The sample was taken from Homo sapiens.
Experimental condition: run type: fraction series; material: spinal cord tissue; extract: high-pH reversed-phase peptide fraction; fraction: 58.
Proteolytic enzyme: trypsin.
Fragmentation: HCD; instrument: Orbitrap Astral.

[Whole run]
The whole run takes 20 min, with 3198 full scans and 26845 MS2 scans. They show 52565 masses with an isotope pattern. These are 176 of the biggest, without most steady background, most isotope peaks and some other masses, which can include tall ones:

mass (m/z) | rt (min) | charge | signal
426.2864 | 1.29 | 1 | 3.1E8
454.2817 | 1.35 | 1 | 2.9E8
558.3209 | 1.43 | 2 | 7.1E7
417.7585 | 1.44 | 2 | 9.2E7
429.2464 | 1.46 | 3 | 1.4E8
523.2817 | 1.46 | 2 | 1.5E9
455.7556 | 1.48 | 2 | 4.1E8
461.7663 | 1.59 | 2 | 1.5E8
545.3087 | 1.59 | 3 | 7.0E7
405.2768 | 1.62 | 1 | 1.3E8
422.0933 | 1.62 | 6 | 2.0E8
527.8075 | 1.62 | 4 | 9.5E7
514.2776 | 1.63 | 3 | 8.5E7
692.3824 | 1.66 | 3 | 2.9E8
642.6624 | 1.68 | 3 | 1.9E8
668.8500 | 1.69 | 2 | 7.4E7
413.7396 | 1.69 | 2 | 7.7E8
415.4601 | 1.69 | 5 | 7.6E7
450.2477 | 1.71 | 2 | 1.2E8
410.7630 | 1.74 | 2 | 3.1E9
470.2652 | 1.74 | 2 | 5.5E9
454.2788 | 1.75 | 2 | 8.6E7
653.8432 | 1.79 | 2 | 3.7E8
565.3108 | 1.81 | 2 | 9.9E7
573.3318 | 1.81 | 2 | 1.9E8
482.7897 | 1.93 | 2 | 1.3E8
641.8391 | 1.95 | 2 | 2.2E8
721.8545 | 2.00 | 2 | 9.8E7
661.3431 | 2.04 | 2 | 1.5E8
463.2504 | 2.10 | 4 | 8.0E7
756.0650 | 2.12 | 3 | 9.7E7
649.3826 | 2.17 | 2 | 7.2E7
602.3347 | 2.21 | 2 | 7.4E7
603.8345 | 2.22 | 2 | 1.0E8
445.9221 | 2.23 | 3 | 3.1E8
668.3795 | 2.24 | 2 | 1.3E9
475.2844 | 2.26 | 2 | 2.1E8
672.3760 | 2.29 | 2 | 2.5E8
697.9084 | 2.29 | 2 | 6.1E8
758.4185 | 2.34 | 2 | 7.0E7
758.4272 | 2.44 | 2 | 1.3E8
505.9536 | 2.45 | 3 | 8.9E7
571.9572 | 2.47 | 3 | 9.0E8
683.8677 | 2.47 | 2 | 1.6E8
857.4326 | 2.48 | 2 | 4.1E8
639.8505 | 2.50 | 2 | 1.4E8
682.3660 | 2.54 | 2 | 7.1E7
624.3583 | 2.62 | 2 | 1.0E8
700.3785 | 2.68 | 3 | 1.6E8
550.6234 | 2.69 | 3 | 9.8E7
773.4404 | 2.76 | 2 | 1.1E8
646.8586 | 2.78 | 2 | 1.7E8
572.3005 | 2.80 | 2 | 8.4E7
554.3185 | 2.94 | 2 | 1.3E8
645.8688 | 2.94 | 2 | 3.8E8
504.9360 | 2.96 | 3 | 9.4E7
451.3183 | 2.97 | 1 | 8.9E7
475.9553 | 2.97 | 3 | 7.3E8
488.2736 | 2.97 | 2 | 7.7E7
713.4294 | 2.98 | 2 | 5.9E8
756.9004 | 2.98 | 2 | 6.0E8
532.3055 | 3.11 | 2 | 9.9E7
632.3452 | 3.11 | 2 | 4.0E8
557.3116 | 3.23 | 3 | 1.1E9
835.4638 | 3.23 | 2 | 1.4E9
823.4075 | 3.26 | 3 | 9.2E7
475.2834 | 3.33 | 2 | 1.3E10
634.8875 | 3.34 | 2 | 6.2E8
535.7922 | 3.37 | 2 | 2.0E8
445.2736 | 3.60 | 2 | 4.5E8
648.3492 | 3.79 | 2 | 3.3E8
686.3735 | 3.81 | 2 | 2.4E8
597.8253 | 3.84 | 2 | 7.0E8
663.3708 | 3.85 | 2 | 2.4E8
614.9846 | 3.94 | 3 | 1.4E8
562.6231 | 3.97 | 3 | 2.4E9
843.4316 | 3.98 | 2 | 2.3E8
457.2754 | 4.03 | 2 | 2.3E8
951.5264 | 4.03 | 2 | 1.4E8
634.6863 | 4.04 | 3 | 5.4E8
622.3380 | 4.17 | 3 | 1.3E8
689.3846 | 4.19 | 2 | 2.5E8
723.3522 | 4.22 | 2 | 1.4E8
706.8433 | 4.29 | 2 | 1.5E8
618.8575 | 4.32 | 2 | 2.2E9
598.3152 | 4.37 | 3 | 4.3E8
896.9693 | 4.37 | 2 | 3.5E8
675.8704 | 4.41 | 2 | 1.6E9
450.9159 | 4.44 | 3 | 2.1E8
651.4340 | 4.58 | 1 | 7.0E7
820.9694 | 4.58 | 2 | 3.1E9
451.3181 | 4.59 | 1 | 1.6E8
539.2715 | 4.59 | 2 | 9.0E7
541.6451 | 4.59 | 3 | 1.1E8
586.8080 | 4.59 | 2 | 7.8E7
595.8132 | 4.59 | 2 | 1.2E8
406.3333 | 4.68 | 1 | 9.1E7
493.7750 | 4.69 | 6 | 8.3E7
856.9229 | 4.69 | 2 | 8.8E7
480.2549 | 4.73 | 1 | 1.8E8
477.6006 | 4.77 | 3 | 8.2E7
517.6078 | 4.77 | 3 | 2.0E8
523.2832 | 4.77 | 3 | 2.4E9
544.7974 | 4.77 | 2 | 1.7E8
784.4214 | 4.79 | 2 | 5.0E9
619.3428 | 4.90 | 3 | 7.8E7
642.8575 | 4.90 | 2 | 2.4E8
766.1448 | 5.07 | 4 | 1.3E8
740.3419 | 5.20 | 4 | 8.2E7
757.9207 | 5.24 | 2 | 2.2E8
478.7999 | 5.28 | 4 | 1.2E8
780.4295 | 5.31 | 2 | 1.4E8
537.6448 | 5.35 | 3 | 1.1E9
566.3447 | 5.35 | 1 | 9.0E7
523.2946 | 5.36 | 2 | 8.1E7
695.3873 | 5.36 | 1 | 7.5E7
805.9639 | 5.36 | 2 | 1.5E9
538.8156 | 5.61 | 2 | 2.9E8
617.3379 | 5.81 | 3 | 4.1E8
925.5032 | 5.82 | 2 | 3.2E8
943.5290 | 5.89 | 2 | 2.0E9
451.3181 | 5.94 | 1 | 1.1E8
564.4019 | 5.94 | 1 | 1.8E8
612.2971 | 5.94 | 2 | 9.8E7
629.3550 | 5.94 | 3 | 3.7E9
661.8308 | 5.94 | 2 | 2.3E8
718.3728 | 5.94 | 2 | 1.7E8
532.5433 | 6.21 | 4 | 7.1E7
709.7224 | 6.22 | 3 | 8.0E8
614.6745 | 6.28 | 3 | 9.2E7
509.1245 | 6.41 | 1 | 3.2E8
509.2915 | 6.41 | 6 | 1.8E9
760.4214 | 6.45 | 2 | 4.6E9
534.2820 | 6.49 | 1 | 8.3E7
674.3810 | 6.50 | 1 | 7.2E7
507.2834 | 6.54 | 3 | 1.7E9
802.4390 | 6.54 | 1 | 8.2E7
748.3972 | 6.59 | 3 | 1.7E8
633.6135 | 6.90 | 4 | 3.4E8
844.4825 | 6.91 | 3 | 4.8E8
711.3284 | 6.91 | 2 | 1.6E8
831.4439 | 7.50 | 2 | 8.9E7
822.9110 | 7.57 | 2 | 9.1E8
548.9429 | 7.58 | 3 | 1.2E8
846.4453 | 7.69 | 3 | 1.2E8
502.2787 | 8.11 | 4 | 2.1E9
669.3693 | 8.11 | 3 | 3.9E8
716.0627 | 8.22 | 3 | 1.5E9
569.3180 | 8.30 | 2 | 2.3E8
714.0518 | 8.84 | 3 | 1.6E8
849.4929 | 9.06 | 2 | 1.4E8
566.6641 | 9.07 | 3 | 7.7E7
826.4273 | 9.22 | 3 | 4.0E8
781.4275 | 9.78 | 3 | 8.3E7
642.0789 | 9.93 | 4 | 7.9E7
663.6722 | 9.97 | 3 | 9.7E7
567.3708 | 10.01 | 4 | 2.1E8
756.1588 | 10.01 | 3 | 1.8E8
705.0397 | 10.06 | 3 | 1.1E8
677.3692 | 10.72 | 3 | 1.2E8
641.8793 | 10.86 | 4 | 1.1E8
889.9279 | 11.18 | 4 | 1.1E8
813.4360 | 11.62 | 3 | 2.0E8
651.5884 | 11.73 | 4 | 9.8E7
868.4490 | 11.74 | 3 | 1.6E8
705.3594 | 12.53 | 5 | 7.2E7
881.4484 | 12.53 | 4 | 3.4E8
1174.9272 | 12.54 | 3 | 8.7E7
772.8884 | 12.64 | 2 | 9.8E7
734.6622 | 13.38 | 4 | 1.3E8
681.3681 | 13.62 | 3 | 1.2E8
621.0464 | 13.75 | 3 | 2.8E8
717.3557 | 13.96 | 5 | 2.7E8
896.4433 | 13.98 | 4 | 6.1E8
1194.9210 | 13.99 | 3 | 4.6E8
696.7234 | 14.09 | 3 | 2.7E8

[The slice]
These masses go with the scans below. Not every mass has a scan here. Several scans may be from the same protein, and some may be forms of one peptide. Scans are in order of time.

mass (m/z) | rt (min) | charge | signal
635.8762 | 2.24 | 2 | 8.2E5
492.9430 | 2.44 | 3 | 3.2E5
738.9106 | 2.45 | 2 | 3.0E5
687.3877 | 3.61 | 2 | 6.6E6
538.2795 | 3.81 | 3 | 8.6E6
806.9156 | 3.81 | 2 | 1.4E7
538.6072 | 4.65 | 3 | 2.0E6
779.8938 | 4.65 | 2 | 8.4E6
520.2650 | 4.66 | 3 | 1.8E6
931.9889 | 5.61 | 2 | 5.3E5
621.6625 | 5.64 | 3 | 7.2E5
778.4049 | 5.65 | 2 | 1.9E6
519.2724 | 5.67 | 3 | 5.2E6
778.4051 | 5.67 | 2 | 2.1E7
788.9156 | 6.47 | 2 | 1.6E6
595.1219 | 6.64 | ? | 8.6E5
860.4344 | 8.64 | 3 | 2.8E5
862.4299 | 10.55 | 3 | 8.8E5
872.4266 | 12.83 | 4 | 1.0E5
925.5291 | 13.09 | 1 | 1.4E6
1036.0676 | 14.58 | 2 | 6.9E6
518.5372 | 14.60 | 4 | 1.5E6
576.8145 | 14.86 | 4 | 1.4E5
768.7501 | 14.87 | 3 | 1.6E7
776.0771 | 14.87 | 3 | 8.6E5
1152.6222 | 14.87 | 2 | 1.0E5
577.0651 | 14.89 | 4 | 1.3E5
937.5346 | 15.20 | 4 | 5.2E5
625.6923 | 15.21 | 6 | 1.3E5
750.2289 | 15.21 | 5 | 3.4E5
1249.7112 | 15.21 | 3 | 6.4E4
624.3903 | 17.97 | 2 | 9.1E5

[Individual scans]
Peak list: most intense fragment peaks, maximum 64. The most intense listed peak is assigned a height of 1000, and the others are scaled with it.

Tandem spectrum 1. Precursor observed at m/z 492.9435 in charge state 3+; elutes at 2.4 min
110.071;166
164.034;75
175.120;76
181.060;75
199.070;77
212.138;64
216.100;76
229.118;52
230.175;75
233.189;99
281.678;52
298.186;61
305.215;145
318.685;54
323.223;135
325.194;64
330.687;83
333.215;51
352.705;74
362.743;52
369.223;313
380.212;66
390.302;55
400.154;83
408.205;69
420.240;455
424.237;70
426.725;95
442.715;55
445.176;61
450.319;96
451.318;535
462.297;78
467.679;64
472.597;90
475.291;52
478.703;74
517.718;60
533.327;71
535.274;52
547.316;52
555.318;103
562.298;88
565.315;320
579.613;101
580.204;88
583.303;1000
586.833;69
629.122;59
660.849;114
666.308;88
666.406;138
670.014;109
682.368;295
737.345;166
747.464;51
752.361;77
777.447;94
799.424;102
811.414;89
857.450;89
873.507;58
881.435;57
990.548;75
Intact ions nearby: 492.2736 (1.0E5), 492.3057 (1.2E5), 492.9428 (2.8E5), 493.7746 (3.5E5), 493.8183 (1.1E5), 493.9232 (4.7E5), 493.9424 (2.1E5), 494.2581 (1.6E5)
Ranked matches:
1) (tmtpro)-DYVESQK(tmtpro) | 95%
Protein: Ras-related protein Rab-37 (RAB37, Q96AX2)
Identified fragments:
281.678	y2-NH3(2+)
305.215	cleaved tag
325.194	y3-NH3(2+)
420.240	b1
451.318	y1
583.303	b2
666.406	y3
682.368	b3
777.447	y4-H2O
811.414	b4

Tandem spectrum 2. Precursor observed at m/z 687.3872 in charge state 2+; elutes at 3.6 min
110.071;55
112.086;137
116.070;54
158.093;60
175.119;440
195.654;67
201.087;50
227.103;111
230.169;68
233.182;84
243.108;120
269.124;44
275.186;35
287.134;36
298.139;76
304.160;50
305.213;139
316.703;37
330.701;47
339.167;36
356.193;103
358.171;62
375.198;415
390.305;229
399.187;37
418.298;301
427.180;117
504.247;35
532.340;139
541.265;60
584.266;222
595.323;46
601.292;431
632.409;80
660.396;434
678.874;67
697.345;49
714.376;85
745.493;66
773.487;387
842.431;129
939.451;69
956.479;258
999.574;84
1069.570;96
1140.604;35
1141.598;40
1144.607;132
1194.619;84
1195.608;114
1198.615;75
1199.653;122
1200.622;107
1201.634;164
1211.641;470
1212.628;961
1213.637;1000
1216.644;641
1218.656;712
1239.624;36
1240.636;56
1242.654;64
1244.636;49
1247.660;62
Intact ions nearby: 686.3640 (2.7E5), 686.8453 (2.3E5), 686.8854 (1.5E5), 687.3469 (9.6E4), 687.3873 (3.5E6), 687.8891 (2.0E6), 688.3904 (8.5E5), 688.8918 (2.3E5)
Ranked matches:
1) (tmtpro)-INQLPEAER | 99%
Protein: Transmembrane protein 126A (TMEM126A, Q9H061)
Identified fragments:
112.086	immonium R-NH3
158.093	y1-NH3
175.119	y1
287.134	y2-NH3
298.139	int. PEA
304.160	y2
305.213	cleaved tag
356.193	int. NQL
358.171	y3-NH3
375.198	y3
390.305	a1
418.298	b1
427.180	int. PEAE
504.247	y4
532.340	b2
584.266	y5-NH3
601.292	y5
632.409	a3
660.396	b3
678.874	precursor-NH3(2+)
697.345	y6-NH3
714.376	y6
773.487	b4
842.431	y7
939.451	y8-NH3
956.479	y8
999.574	b6
1199.653	b8

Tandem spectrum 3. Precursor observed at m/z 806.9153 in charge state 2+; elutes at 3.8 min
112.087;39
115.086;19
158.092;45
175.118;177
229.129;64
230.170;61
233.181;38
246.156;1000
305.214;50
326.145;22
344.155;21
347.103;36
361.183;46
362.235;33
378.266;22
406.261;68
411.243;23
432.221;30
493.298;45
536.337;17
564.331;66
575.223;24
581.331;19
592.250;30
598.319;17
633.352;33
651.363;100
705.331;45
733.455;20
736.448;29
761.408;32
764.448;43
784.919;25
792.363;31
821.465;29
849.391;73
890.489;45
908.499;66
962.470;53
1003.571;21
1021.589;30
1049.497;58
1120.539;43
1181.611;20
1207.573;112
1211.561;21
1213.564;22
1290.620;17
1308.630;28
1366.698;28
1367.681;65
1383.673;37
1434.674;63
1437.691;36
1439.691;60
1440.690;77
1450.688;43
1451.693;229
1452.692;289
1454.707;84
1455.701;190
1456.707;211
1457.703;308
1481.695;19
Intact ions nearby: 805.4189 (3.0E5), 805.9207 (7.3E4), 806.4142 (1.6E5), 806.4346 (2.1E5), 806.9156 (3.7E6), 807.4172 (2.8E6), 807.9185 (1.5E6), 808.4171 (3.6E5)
Ranked matches:
1) (tmtpro)-TSASIGSLC(cam)ADAR | 99%
Protein: Myelin proteolipid protein (PLP1, P60201)
Identified fragments:
112.087	immonium R-NH3
158.092	y1-NH3
175.118	y1
229.129	y2-NH3
246.156	y2
305.214	cleaved tag
344.155	y3-NH3
347.103	int. C(cam)AD
361.183	y3
378.266	a1
406.261	b1
432.221	y4
493.298	b2
536.337	a3
564.331	b3
575.223	y5-NH3
592.250	y5
633.352	b4-H2O
651.363	b4
705.331	y6
736.448	a5
764.448	b5
792.363	y7
821.465	b6
849.391	y8
890.489	b7-H2O
908.499	b7
962.470	y9
1003.571	b8-H2O
1021.589	b8
1049.497	y10
1120.539	y11
1181.611	b9
1207.573	y12
1367.681	b11

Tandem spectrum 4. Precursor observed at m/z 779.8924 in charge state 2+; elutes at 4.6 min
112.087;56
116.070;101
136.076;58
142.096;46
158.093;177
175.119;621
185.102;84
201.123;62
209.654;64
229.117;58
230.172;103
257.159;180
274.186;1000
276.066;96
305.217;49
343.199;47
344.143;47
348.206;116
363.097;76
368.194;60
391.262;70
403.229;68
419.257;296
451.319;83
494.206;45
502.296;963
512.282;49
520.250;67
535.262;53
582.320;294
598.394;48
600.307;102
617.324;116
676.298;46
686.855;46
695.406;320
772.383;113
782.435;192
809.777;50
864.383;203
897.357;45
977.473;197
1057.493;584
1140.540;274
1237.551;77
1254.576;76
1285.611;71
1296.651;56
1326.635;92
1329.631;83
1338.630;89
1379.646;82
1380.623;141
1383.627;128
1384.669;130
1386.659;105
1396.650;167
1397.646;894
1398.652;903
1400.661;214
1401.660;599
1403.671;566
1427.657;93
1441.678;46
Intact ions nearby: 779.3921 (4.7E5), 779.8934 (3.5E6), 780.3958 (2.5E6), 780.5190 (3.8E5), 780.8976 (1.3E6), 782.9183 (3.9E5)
Ranked matches:
1) (tmtpro)-NYLSC(cam)DVEVR | 99%
Protein: Glycerol-3-phosphate dehydrogenase, mitochondrial (GPD2, P43304)
Identified fragments:
112.087	immonium R-NH3
136.076	immonium Y
158.093	y1-NH3
175.119	y1
201.123	int. LS
229.117	int. VE
257.159	y2-NH3
274.186	y2
276.066	int. C(cam)D
344.143	int. DVE
363.097	int. SC(cam)D
391.262	a1
403.229	y3
419.257	b1
502.296	y4
582.320	b2
600.307	y5-NH3
617.324	y5
695.406	b3
782.435	b4
864.383	y7
977.473	y8
1057.493	b6
1140.540	y9
1285.611	b8
1384.669	b9

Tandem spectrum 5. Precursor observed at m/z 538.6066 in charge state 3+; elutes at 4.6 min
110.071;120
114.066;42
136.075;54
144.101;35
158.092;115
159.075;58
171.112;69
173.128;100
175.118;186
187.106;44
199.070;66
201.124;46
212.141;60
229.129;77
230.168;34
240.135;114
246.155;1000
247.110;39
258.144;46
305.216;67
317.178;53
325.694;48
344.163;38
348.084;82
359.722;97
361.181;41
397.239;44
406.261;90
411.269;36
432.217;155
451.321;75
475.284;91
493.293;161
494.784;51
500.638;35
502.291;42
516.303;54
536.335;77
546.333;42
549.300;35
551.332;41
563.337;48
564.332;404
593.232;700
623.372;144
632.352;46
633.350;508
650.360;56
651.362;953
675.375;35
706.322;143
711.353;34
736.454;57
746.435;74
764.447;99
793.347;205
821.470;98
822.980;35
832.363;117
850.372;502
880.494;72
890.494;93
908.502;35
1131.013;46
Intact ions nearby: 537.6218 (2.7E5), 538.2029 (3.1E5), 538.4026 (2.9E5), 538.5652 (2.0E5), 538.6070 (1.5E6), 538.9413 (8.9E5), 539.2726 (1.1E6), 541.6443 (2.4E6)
Ranked matches: no peptide assigned

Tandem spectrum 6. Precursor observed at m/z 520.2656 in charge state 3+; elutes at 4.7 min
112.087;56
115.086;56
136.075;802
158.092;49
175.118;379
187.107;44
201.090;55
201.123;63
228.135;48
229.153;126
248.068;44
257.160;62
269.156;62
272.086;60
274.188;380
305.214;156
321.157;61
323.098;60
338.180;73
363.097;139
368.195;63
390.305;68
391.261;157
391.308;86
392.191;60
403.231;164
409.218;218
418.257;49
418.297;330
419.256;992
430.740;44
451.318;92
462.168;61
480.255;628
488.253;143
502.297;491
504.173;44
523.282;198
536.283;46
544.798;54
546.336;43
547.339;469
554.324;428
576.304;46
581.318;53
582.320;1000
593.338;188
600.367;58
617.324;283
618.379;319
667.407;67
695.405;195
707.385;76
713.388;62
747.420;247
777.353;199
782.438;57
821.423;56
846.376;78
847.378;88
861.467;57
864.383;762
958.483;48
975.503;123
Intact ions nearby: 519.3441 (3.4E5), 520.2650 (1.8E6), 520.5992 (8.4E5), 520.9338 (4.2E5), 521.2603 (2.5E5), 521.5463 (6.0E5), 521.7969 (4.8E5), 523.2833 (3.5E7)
Same neutral mass as scan 4, in a different charge state and at about the same time. The peaks in common include that scan's b3, b4, y1, y2, y3, y4, y5 and y7.
Ranked matches:
1) (tmtpro)-NYLSC(cam)DVEVR | 99%
Protein: Glycerol-3-phosphate dehydrogenase, mitochondrial (GPD2, P43304)
Identified fragments:
112.087	immonium R-NH3
136.075	immonium Y
158.092	y1-NH3
175.118	y1
201.123	int. LS
248.068	int. SC(cam)
257.160	y2-NH3
274.188	y2
305.214	cleaved tag
363.097	int. SC(cam)D
391.261	a1
403.231	y3
419.256	b1
462.168	int. SC(cam)DV
502.297	y4
504.173	int. C(cam)DVE
554.324	a2
582.320	b2
617.324	y5
667.407	a3
695.405	b3
777.353	y6
782.438	b4
846.376	y7-H2O
864.383	y7

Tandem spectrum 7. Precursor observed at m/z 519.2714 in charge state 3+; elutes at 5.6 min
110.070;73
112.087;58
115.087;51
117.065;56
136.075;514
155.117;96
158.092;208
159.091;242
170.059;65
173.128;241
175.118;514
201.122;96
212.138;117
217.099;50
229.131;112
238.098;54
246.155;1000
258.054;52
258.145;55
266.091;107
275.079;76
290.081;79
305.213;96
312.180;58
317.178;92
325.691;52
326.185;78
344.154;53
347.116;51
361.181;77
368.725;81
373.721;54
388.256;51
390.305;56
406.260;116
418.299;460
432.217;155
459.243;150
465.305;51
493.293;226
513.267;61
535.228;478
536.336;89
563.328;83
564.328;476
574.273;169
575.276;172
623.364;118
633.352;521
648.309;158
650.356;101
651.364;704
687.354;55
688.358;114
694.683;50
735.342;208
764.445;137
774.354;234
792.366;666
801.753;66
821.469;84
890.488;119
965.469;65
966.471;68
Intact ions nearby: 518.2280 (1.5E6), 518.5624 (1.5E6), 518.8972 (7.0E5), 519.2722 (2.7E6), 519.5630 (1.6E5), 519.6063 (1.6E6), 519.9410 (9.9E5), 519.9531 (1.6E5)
Against scan 3, this peptide measures about 57.02 Da lighter. The peaks in common include that scan's b3, b4, b5, b6, y1, y2, y3 and y4. Shifted by that mass: that scan's y5 to 535.228, y6 to 648.309, y7 to 735.342, y8 to 792.366.
Ranked matches:
1) (tmtpro)-TSASIGSLCADAR | 99%
Protein: Myelin proteolipid protein (PLP1, P60201)
Identified fragments:
112.087	immonium R-NH3
158.092	y1-NH3
173.128	int. SI-CO
175.118	y1
201.122	int. SI
217.099	int. LC
229.131	y2-NH3
246.155	y2
258.145	int. SIG
290.081	int. CAD
305.213	cleaved tag
344.154	y3-NH3
361.181	y3
406.260	b1
432.217	y4
493.293	b2
513.267	precursor-H2O(3+)
535.228	y5
536.336	a3
564.328	b3
623.364	a4
633.352	b4-H2O
648.309	y6
651.364	b4
735.342	y7
764.445	b5
774.354	y8-H2O
792.366	y8
821.469	b6
890.488	b7-H2O

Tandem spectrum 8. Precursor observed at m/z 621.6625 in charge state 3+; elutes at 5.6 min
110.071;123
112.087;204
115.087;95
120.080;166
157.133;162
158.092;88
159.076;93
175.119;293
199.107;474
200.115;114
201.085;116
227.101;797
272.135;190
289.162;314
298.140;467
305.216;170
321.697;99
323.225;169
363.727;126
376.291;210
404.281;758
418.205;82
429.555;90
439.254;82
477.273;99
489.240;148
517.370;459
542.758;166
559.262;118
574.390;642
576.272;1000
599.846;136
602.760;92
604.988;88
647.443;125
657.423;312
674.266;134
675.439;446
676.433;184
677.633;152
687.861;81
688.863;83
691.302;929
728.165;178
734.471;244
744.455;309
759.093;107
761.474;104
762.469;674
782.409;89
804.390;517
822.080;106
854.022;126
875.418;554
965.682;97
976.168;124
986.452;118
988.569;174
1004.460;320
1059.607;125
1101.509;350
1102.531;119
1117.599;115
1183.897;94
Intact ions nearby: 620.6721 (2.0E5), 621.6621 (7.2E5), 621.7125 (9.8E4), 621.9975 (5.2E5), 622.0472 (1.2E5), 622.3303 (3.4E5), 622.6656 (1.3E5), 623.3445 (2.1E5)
Ranked matches:
1) (tmtpro)-VLGTSPEAIDSAENR | 99%
Protein: Multifunctional protein CAD (CAD, P27708)
Identified fragments:
112.087	immonium R-NH3
158.092	y1-NH3
159.076	int. GT
175.119	y1
199.107	int. PE-CO
201.085	int. EA
227.101	int. PE
272.135	y2-NH3
289.162	y2
298.140	int. PEA
305.216	cleaved tag
376.291	a1
404.281	b1
418.205	y3
489.240	y4
517.370	b2
542.758	y10-NH3(2+)
574.390	b3
576.272	y5
647.443	a4
657.423	b4-H2O
674.266	y6-NH3
675.439	b4
691.302	y6
734.471	a5
744.455	b5-H2O
762.469	b5
804.390	y7
875.418	y8
986.452	y9-H2O
988.569	b7
1004.460	y9
1059.607	b8
1101.509	y10

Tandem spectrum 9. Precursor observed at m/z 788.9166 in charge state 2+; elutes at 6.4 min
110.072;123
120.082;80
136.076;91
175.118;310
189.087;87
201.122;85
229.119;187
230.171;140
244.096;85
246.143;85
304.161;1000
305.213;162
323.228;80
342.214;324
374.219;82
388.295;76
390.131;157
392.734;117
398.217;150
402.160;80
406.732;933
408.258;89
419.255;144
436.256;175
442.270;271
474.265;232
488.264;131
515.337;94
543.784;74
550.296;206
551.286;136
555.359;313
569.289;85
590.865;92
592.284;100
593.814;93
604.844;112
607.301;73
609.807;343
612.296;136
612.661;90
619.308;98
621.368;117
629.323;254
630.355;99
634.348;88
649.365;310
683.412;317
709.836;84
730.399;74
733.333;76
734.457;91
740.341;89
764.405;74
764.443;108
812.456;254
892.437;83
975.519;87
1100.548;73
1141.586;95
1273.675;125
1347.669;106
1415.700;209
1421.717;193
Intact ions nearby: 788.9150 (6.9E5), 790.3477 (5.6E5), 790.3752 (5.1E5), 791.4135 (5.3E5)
Ranked matches:
1) (tmtpro)-MNVIGEPIDER | 99%
Protein: ATP synthase F(1) complex subunit beta, mitochondrial (ATP5F1B, P06576)
Identified fragments:
175.118	y1
304.161	y2
305.213	cleaved tag
402.160	y3-NH3
408.258	a1
436.256	b1
550.296	b2
612.296	y5-NH3
621.368	a3
629.323	y5
649.365	b3
1141.586	y10
1273.675	b9

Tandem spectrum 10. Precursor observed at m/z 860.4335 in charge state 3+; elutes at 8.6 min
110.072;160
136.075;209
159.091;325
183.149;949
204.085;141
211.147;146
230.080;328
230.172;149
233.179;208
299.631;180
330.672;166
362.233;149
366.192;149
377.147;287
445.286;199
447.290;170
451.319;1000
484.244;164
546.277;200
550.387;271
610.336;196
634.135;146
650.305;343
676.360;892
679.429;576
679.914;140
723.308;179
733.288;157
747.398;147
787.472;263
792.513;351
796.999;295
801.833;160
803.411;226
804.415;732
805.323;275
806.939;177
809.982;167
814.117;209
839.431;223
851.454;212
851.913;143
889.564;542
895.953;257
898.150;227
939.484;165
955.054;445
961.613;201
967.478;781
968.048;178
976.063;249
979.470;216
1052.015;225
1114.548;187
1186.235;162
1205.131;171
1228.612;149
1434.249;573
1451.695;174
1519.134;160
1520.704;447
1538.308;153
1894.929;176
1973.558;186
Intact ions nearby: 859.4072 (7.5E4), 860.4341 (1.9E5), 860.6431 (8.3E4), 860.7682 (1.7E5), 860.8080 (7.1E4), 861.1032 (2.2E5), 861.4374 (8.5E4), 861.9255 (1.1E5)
Ranked matches:
1) (tmtpro)-AANDAGYFNDEM(ox)APIEVK(tmtpro) | 99%
Protein: 3-ketoacyl-CoA thiolase, mitochondrial (ACAA2, P42765)
Identified fragments:
136.075	immonium Y
377.147	int. FND
445.286	y5(2+)
447.290	b2
451.319	y1
550.387	y2
610.336	y8-NH3(2+)
676.360	b4
679.429	y3
747.398	b5
792.513	y4
804.415	b6
889.564	y5
939.484	a7
967.478	b7
1114.548	b8

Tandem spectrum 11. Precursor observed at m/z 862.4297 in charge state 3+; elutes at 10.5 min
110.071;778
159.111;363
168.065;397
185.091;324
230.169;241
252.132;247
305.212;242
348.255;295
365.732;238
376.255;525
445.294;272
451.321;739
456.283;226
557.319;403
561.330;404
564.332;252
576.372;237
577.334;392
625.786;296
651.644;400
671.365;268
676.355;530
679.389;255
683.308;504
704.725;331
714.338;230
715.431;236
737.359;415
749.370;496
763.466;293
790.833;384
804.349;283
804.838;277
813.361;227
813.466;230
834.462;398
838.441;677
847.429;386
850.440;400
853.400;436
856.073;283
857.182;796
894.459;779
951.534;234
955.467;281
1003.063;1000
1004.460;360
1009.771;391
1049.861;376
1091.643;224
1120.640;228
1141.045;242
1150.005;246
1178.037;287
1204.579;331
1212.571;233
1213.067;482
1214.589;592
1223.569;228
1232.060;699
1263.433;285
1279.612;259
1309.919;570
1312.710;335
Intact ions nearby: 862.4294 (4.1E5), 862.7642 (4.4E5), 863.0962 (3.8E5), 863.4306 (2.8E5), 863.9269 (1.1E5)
Ranked matches:
1) (tmtpro)-AANDAGYFNDEMAPIEVK(tmtpro) with a sodium ion in place of a proton (+21.982 Da); the site is not settled | 35%
Protein: 3-ketoacyl-CoA thiolase, mitochondrial (ACAA2, P42765), if the peptide is right
Identified fragments:
305.212	cleaved tag
348.255	a1
376.255	b1
445.294	y5(2+)
451.321	y1
561.330	b3
676.355	b4
955.467	y14(2+)
1004.460	y15-NH3(2+)
1091.643	y7

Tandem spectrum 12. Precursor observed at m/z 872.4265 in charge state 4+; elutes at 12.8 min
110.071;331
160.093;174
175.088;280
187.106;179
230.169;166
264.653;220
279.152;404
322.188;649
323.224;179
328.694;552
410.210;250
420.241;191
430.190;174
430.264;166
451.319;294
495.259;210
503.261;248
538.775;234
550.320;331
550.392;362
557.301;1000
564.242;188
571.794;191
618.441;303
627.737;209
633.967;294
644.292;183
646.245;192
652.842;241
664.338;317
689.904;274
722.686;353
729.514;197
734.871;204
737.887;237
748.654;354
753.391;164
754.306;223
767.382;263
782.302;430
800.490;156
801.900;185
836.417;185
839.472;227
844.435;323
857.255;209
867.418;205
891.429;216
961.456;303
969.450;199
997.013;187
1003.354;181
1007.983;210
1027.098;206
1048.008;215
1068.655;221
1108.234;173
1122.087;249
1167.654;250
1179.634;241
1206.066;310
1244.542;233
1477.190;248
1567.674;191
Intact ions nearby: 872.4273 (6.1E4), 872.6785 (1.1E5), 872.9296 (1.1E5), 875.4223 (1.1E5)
Ranked matches:
1) (tmtpro)-DHVFWSVSGVDADPDLVHVEAQDLGGDFR | 90%
Protein: VPS10 domain-containing receptor SorCS2 (SORCS2, Q96PQ0)
Identified fragments:
110.071	immonium H
279.152	b2(2+)
322.188	y2
420.241	b1
495.259	b5(2+)
538.775	b6(2+)
557.301	b2
664.338	y6
767.382	b11(2+)
1206.066	y23(2+)

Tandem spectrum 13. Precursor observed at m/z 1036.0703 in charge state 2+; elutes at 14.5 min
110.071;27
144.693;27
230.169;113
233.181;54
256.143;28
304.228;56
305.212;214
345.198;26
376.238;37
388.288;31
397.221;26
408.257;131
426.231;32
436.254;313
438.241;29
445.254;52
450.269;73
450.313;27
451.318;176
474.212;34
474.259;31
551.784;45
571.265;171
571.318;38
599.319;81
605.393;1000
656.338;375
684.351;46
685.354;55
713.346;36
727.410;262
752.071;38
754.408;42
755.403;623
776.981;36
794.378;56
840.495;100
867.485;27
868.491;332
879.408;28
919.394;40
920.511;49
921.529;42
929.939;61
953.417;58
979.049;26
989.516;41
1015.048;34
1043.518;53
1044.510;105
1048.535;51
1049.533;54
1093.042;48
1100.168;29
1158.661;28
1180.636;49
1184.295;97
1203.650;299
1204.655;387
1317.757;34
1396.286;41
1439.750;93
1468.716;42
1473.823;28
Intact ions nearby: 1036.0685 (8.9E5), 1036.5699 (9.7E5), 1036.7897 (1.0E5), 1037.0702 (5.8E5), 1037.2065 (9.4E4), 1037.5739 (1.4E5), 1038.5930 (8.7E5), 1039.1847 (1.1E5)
Ranked matches:
1) (tmtpro)-MYGVLPWN(-nh3)AFPGK(tmtpro) | 65%
Protein: Myelin proteolipid protein (PLP1, P60201), if the peptide is right
Identified fragments:
305.212	cleaved tag
397.221	int. LPW
408.257	a1
436.254	b1
451.318	y1
571.318	a2
599.319	b2
605.393	y3
656.338	b3
727.410	a4
755.403	b4
840.495	a5
868.491	b5
920.511	y6
1203.650	y8
1204.655	y8 isotope

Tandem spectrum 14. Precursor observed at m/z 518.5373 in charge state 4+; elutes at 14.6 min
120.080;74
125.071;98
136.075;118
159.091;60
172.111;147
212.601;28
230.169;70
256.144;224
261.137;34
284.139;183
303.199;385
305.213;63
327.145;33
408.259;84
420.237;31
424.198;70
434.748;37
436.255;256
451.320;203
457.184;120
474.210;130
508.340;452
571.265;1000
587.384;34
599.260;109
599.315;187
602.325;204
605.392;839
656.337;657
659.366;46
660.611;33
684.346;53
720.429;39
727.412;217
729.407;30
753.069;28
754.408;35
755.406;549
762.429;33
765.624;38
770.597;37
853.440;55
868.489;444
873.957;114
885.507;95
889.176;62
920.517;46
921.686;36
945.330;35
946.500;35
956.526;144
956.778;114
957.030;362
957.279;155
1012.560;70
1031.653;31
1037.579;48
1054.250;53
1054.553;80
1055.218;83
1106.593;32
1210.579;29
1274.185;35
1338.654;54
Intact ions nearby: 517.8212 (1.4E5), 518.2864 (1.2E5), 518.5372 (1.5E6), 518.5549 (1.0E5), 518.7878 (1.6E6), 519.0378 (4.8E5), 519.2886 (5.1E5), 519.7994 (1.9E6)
Ranked matches:
1) (tmtpro)-MYGVLPWN(-nh3)AFPGK(tmtpro) | 70%
Protein: Myelin proteolipid protein (PLP1, P60201), if the peptide is right
Identified fragments:
120.080	immonium F
136.075	immonium Y
159.091	immonium W
256.144	int. PW-CO
284.139	int. PW
303.199	y3(2+)
305.213	cleaved tag
408.259	a1
436.255	b1
451.320	y1
508.340	y2
587.384	y3-H2O
599.260	int. PWN(-nh3)AF
599.315	b2
602.325	y8(2+)
605.392	y3
656.337	b3
727.412	a4
755.406	b4
868.489	b5
920.517	y6
1106.593	y7

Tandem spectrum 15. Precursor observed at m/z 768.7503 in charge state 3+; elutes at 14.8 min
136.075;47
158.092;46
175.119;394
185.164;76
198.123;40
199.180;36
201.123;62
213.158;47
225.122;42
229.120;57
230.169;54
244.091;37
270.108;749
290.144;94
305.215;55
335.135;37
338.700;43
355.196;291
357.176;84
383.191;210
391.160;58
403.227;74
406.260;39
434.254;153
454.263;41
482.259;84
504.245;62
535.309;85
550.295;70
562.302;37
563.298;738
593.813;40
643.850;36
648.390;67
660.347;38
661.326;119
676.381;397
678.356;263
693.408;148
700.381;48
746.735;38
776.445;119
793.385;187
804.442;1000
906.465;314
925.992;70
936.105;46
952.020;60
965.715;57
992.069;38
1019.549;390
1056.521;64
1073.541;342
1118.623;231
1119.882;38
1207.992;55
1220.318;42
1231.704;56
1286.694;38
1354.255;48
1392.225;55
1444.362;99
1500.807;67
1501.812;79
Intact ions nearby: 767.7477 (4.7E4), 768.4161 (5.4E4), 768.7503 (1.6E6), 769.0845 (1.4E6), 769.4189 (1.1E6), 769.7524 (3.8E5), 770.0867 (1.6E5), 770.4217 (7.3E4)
Ranked matches:
1) (tmtpro)-EEIQPGDIVIIDQFIDR | 99%
Protein: S-methyl-5'-thioadenosine phosphorylase (MTAP, Q13126)
Identified fragments:
158.092	y1-NH3
175.119	y1
185.164	int. IV-CO
201.123	int. DI-CO
213.158	int. IV
229.120	int. DI
244.091	int. DQ
270.108	int. PGD
290.144	y2
305.215	cleaved tag
357.176	int. IDQ
383.191	int. PGDI
391.160	int. DQF
403.227	y3
406.260	a1
434.254	b1
482.259	int. PGDIV
504.245	int. IDQF
535.309	a2
550.295	y4
563.298	b2
648.390	a3
660.347	y5-H2O
661.326	y5-NH3
676.381	b3
678.356	y5
776.445	a4
793.385	y6
804.442	b4
906.465	y7
1019.549	y8
1056.521	b7-NH3
1073.541	b7
1118.623	y9
1231.704	y10
1500.807	y13
1501.812	y13 isotope

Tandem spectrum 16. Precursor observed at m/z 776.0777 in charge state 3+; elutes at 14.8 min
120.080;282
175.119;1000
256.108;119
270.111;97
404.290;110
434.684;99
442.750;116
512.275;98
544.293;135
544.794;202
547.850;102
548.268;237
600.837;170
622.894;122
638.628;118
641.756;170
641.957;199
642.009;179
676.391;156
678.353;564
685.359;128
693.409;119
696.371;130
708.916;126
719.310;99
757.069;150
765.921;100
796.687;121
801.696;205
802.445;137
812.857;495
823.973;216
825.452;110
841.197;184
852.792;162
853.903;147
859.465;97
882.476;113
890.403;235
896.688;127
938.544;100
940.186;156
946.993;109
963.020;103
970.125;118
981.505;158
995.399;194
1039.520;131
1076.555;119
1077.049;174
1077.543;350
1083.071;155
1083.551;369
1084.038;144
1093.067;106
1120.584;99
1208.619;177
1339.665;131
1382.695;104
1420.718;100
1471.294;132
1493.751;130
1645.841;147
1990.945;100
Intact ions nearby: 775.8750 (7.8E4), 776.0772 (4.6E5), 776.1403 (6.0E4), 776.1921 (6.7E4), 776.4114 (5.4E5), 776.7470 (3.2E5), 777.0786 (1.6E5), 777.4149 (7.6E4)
Ranked matches:
1) (tmtpro)-EEIQPGDIVIIDQFIDR plus a sodium ion in place of a proton (+21.982 Da), site not determined | 40%
Protein: S-methyl-5'-thioadenosine phosphorylase (MTAP, Q13126), if the peptide is right
Identified fragments:
120.080	immonium F
175.119	y1
676.391	b3
678.353	y5
882.476	y15(2+)
946.993	y16(2+)
1208.619	b8

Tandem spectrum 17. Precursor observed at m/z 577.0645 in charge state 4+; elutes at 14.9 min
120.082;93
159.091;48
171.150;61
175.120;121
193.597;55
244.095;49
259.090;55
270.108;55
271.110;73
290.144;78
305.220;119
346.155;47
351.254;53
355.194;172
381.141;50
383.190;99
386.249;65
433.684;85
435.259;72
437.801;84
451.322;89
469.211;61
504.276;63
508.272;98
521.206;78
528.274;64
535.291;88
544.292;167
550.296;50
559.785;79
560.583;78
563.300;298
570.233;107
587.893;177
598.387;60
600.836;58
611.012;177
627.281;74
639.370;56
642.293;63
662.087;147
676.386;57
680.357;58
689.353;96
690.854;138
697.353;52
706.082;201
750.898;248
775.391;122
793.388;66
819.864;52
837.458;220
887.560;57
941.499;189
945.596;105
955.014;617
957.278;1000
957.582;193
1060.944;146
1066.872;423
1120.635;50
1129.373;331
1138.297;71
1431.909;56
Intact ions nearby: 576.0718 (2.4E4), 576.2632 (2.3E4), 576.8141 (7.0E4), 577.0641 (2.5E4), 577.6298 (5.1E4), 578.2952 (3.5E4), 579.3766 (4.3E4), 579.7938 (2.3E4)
Ranked matches:
1) (tmtpro)-EEIQPGDIVIIDQFIDR at M+1 | 75%
Protein: S-methyl-5'-thioadenosine phosphorylase (MTAP, Q13126), if the peptide is right
Identified fragments:
120.082	immonium F
175.120	y1
290.144	y2
550.296	y4
563.300	b2
676.386	b3
750.898	y13(2+)
793.388	y6
941.499	b6-NH3

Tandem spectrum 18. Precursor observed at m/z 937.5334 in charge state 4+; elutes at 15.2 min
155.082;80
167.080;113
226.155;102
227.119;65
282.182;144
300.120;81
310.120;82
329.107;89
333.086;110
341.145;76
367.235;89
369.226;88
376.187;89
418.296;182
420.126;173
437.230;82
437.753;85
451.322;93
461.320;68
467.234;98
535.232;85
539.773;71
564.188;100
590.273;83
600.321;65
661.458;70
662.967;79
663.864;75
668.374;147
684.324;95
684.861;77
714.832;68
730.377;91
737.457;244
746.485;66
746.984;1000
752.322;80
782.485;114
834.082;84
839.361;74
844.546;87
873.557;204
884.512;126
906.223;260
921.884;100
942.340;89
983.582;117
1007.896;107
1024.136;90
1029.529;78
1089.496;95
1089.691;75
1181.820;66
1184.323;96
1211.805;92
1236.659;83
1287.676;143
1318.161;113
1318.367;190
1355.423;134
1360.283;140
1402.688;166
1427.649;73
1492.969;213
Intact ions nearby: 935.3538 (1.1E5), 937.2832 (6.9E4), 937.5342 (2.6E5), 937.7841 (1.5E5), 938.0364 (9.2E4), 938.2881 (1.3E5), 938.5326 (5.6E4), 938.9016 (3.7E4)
Ranked matches:
1) (tmtpro)-IVGYFVSGC(cam)DPSIMGIGPVPAISGALK(tmtpro)K(tmtpro) at M+1 | 90%
Protein: 3-ketoacyl-CoA thiolase, mitochondrial (ACAA2, P42765)
Identified fragments:
282.182	int. PAI
300.120	int. DPS
333.086	int. GC(cam)D
367.235	int. IGPV
418.296	b1
451.322	y1
737.457	b4
746.984	y9(2+)
873.557	y12(2+)
884.512	b5
983.582	b6
1024.136	y15(2+)
1211.805	y6
1287.676	b9
1402.688	b10
1492.969	y9

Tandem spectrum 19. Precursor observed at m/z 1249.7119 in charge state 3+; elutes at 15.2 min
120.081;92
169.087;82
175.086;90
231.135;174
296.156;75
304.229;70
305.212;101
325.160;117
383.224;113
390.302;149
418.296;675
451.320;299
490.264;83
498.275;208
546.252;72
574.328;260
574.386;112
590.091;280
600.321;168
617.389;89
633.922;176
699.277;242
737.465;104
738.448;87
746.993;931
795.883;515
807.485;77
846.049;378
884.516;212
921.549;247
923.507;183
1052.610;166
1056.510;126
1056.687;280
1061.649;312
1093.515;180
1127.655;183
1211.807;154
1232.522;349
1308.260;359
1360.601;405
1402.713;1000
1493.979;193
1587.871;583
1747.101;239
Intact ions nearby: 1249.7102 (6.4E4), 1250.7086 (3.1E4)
Ranked matches:
1) (tmtpro)-IVGYFVSGC(cam)DPSIMGIGPVPAISGALK(tmtpro)K(tmtpro) at M+1 | 90%
Protein: 3-ketoacyl-CoA thiolase, mitochondrial (ACAA2, P42765)
Identified fragments:
120.081	immonium F
390.302	a1
418.296	b1
451.320	y1
574.386	b3
737.465	b4
746.993	y9(2+)
884.516	b5
1052.610	b7-H2O
1127.655	b8
1211.807	y6
1402.713	b10

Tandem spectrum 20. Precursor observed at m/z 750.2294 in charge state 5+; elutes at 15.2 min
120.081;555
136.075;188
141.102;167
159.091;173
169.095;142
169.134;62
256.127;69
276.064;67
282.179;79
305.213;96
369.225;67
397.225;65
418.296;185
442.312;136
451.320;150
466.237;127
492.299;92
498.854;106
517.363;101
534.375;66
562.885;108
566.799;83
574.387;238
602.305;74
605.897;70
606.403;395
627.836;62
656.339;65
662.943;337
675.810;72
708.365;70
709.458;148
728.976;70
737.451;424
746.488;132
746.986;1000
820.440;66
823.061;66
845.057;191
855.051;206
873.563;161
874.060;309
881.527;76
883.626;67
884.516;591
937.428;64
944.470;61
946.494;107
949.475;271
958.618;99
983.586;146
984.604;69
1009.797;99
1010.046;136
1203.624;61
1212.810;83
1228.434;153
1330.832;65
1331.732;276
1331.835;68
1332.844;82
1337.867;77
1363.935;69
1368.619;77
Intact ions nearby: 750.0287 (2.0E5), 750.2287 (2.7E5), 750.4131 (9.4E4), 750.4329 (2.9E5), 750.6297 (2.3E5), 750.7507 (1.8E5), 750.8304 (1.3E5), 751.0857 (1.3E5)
Ranked matches:
1) (tmtpro)-IVGYFVSGC(cam)DPSIMGIGPVPAISGALK(tmtpro)K(tmtpro) at M+1 | 99%
Protein: 3-ketoacyl-CoA thiolase, mitochondrial (ACAA2, P42765)
Identified fragments:
120.081	immonium F
136.075	immonium Y
141.102	int. PA-CO
169.095	int. PA
276.064	int. C(cam)D
282.179	int. PAI
305.213	cleaved tag
418.296	b1
442.312	y2(2+)
451.320	y1
498.854	y3(2+)
517.363	b2
534.375	y4(2+)
562.885	y5(2+)
574.387	b3
606.403	y6(2+)
662.943	y7(2+)
709.458	a4
737.451	b4
746.986	y9(2+)
845.057	y11(2+)
873.563	y12(2+)
874.060	y12(2+) isotope
883.626	y2
884.516	b5
958.618	y14(2+)
983.586	b6

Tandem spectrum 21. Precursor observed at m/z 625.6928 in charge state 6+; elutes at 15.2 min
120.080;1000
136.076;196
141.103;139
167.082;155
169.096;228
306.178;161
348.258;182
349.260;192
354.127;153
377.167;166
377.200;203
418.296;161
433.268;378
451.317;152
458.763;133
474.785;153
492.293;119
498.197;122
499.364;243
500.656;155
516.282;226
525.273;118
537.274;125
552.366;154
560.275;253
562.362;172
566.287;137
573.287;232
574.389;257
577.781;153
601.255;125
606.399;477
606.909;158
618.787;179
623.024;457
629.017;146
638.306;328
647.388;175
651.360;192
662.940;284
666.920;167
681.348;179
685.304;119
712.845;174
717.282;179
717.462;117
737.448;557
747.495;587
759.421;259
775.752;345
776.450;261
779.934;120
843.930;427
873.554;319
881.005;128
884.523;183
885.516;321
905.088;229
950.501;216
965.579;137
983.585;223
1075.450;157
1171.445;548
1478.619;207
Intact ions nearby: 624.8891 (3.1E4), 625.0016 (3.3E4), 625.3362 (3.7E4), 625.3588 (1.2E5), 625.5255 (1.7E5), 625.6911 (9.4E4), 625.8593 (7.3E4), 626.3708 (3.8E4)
Ranked matches:
1) (tmtpro)-IVGYFVSGC(cam)DPSIMGIGPVPAISGALK(tmtpro)K(tmtpro) at M+3 | 90%
Protein: 3-ketoacyl-CoA thiolase, mitochondrial (ACAA2, P42765)
Identified fragments:
120.080	immonium F
136.076	immonium Y
418.296	b1
451.317	y1
574.389	b3
606.399	y6(2+)
662.940	y7(2+)
737.448	b4
873.554	y12(2+)
884.523	b5
965.579	b6-H2O
983.585	b6

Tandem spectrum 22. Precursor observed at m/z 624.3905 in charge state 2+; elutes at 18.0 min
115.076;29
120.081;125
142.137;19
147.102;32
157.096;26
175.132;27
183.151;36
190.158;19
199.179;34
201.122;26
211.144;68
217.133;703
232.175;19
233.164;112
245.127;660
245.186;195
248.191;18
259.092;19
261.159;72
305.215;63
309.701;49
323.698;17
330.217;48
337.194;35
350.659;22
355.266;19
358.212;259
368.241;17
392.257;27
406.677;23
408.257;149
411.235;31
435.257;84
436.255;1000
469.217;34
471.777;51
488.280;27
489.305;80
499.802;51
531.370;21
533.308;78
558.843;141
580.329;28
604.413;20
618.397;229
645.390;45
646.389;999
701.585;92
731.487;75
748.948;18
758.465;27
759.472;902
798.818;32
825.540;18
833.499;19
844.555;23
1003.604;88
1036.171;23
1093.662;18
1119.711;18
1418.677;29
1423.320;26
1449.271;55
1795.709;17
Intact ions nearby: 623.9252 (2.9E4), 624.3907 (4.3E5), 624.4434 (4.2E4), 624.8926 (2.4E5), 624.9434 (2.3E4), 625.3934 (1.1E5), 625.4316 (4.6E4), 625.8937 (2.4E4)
Ranked matches:
1) (tmtpro)-MPIIPFLL | 99%
Protein: Very-long-chain enoyl-CoA reductase (TECR, Q9NZ01)
Identified fragments:
120.081	immonium F
183.151	int. PI-CO
211.144	int. PI
217.133	int. PF-CO
233.164	int. FL-CO
245.127	int. PF
245.186	y2
261.159	int. FL
305.215	cleaved tag
358.212	int. IPF
392.257	y3
408.257	a1
436.255	b1
489.305	y4
533.308	b2
618.397	a3
646.389	b3
759.472	b4
1003.604	b6

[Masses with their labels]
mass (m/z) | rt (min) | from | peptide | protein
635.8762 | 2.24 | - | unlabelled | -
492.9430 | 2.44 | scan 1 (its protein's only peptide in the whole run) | (tmtpro)-DYVESQK(tmtpro) | RAB37 (rests on one peptide)
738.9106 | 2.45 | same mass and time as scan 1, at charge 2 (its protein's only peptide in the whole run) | (tmtpro)-DYVESQK(tmtpro) | RAB37 (rests on one peptide)
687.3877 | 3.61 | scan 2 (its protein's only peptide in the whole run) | (tmtpro)-INQLPEAER | TMEM126A (rests on one peptide)
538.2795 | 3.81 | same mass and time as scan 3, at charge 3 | (tmtpro)-TSASIGSLC(cam)ADAR | PLP1
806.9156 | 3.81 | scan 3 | (tmtpro)-TSASIGSLC(cam)ADAR | PLP1
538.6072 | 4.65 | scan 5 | unlabelled | -
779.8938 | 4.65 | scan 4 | (tmtpro)-NYLSC(cam)DVEVR | GPD2
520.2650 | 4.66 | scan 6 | (tmtpro)-NYLSC(cam)DVEVR | GPD2
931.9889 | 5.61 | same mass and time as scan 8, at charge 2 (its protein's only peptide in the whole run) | (tmtpro)-VLGTSPEAIDSAENR | CAD (rests on one peptide)
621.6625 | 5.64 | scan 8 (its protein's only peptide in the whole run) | (tmtpro)-VLGTSPEAIDSAENR | CAD (rests on one peptide)
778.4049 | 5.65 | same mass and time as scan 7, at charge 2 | (tmtpro)-TSASIGSLCADAR | PLP1
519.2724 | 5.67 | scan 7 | (tmtpro)-TSASIGSLCADAR | PLP1
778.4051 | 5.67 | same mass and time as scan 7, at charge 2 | (tmtpro)-TSASIGSLCADAR | PLP1
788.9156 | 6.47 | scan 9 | (tmtpro)-MNVIGEPIDER | ATP5F1B
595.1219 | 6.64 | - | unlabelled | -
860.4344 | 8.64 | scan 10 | (tmtpro)-AANDAGYFNDEM(ox)APIEVK(tmtpro) | ACAA2
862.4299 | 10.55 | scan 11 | (tmtpro)-AANDAGYFNDEMAPIEVK(tmtpro) with a sodium ion in place of a proton (+21.982 Da) (unlocalised) (only a guess) | ACAA2, if the peptide is right
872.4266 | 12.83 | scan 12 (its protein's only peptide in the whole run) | (tmtpro)-DHVFWSVSGVDADPDLVHVEAQDLGGDFR | SORCS2 (rests on one peptide)
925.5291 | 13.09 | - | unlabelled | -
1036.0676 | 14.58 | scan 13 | (tmtpro)-MYGVLPWN(-nh3)AFPGK(tmtpro) (uncertain) | PLP1, if the peptide is right
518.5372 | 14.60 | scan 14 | (tmtpro)-MYGVLPWN(-nh3)AFPGK(tmtpro) (uncertain) | PLP1, if the peptide is right
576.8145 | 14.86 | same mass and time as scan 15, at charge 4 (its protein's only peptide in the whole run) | (tmtpro)-EEIQPGDIVIIDQFIDR | MTAP (rests on one peptide)
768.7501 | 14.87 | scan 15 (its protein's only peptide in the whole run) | (tmtpro)-EEIQPGDIVIIDQFIDR | MTAP (rests on one peptide)
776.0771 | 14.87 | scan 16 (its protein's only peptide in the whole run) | (tmtpro)-EEIQPGDIVIIDQFIDR, carrying a sodium ion in place of a proton (+21.982 Da) at an undetermined site (only a guess) | MTAP, if the peptide is right (rests on one peptide)
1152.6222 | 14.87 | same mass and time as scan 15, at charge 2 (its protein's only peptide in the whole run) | (tmtpro)-EEIQPGDIVIIDQFIDR | MTAP (rests on one peptide)
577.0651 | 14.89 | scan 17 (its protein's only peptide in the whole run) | (tmtpro)-EEIQPGDIVIIDQFIDR at M+1 (uncertain) | MTAP, if the peptide is right (rests on one peptide)
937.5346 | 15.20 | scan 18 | (tmtpro)-IVGYFVSGC(cam)DPSIMGIGPVPAISGALK(tmtpro)K(tmtpro) at M+1 | ACAA2
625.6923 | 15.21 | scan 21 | (tmtpro)-IVGYFVSGC(cam)DPSIMGIGPVPAISGALK(tmtpro)K(tmtpro) at M+3 | ACAA2
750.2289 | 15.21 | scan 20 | (tmtpro)-IVGYFVSGC(cam)DPSIMGIGPVPAISGALK(tmtpro)K(tmtpro) at M+1 | ACAA2
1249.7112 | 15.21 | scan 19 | (tmtpro)-IVGYFVSGC(cam)DPSIMGIGPVPAISGALK(tmtpro)K(tmtpro) at M+1 | ACAA2
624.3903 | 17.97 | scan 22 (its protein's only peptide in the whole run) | (tmtpro)-MPIIPFLL | TECR (rests on one peptide)

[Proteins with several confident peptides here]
- Scans 10, 18, 19, 20 and 21: 2 peptides of 3-ketoacyl-CoA thiolase, mitochondrial (ACAA2, P42765). These scans cover residues 192-209 and 279-306 of its 397 residues. Scan 11 may belong here too.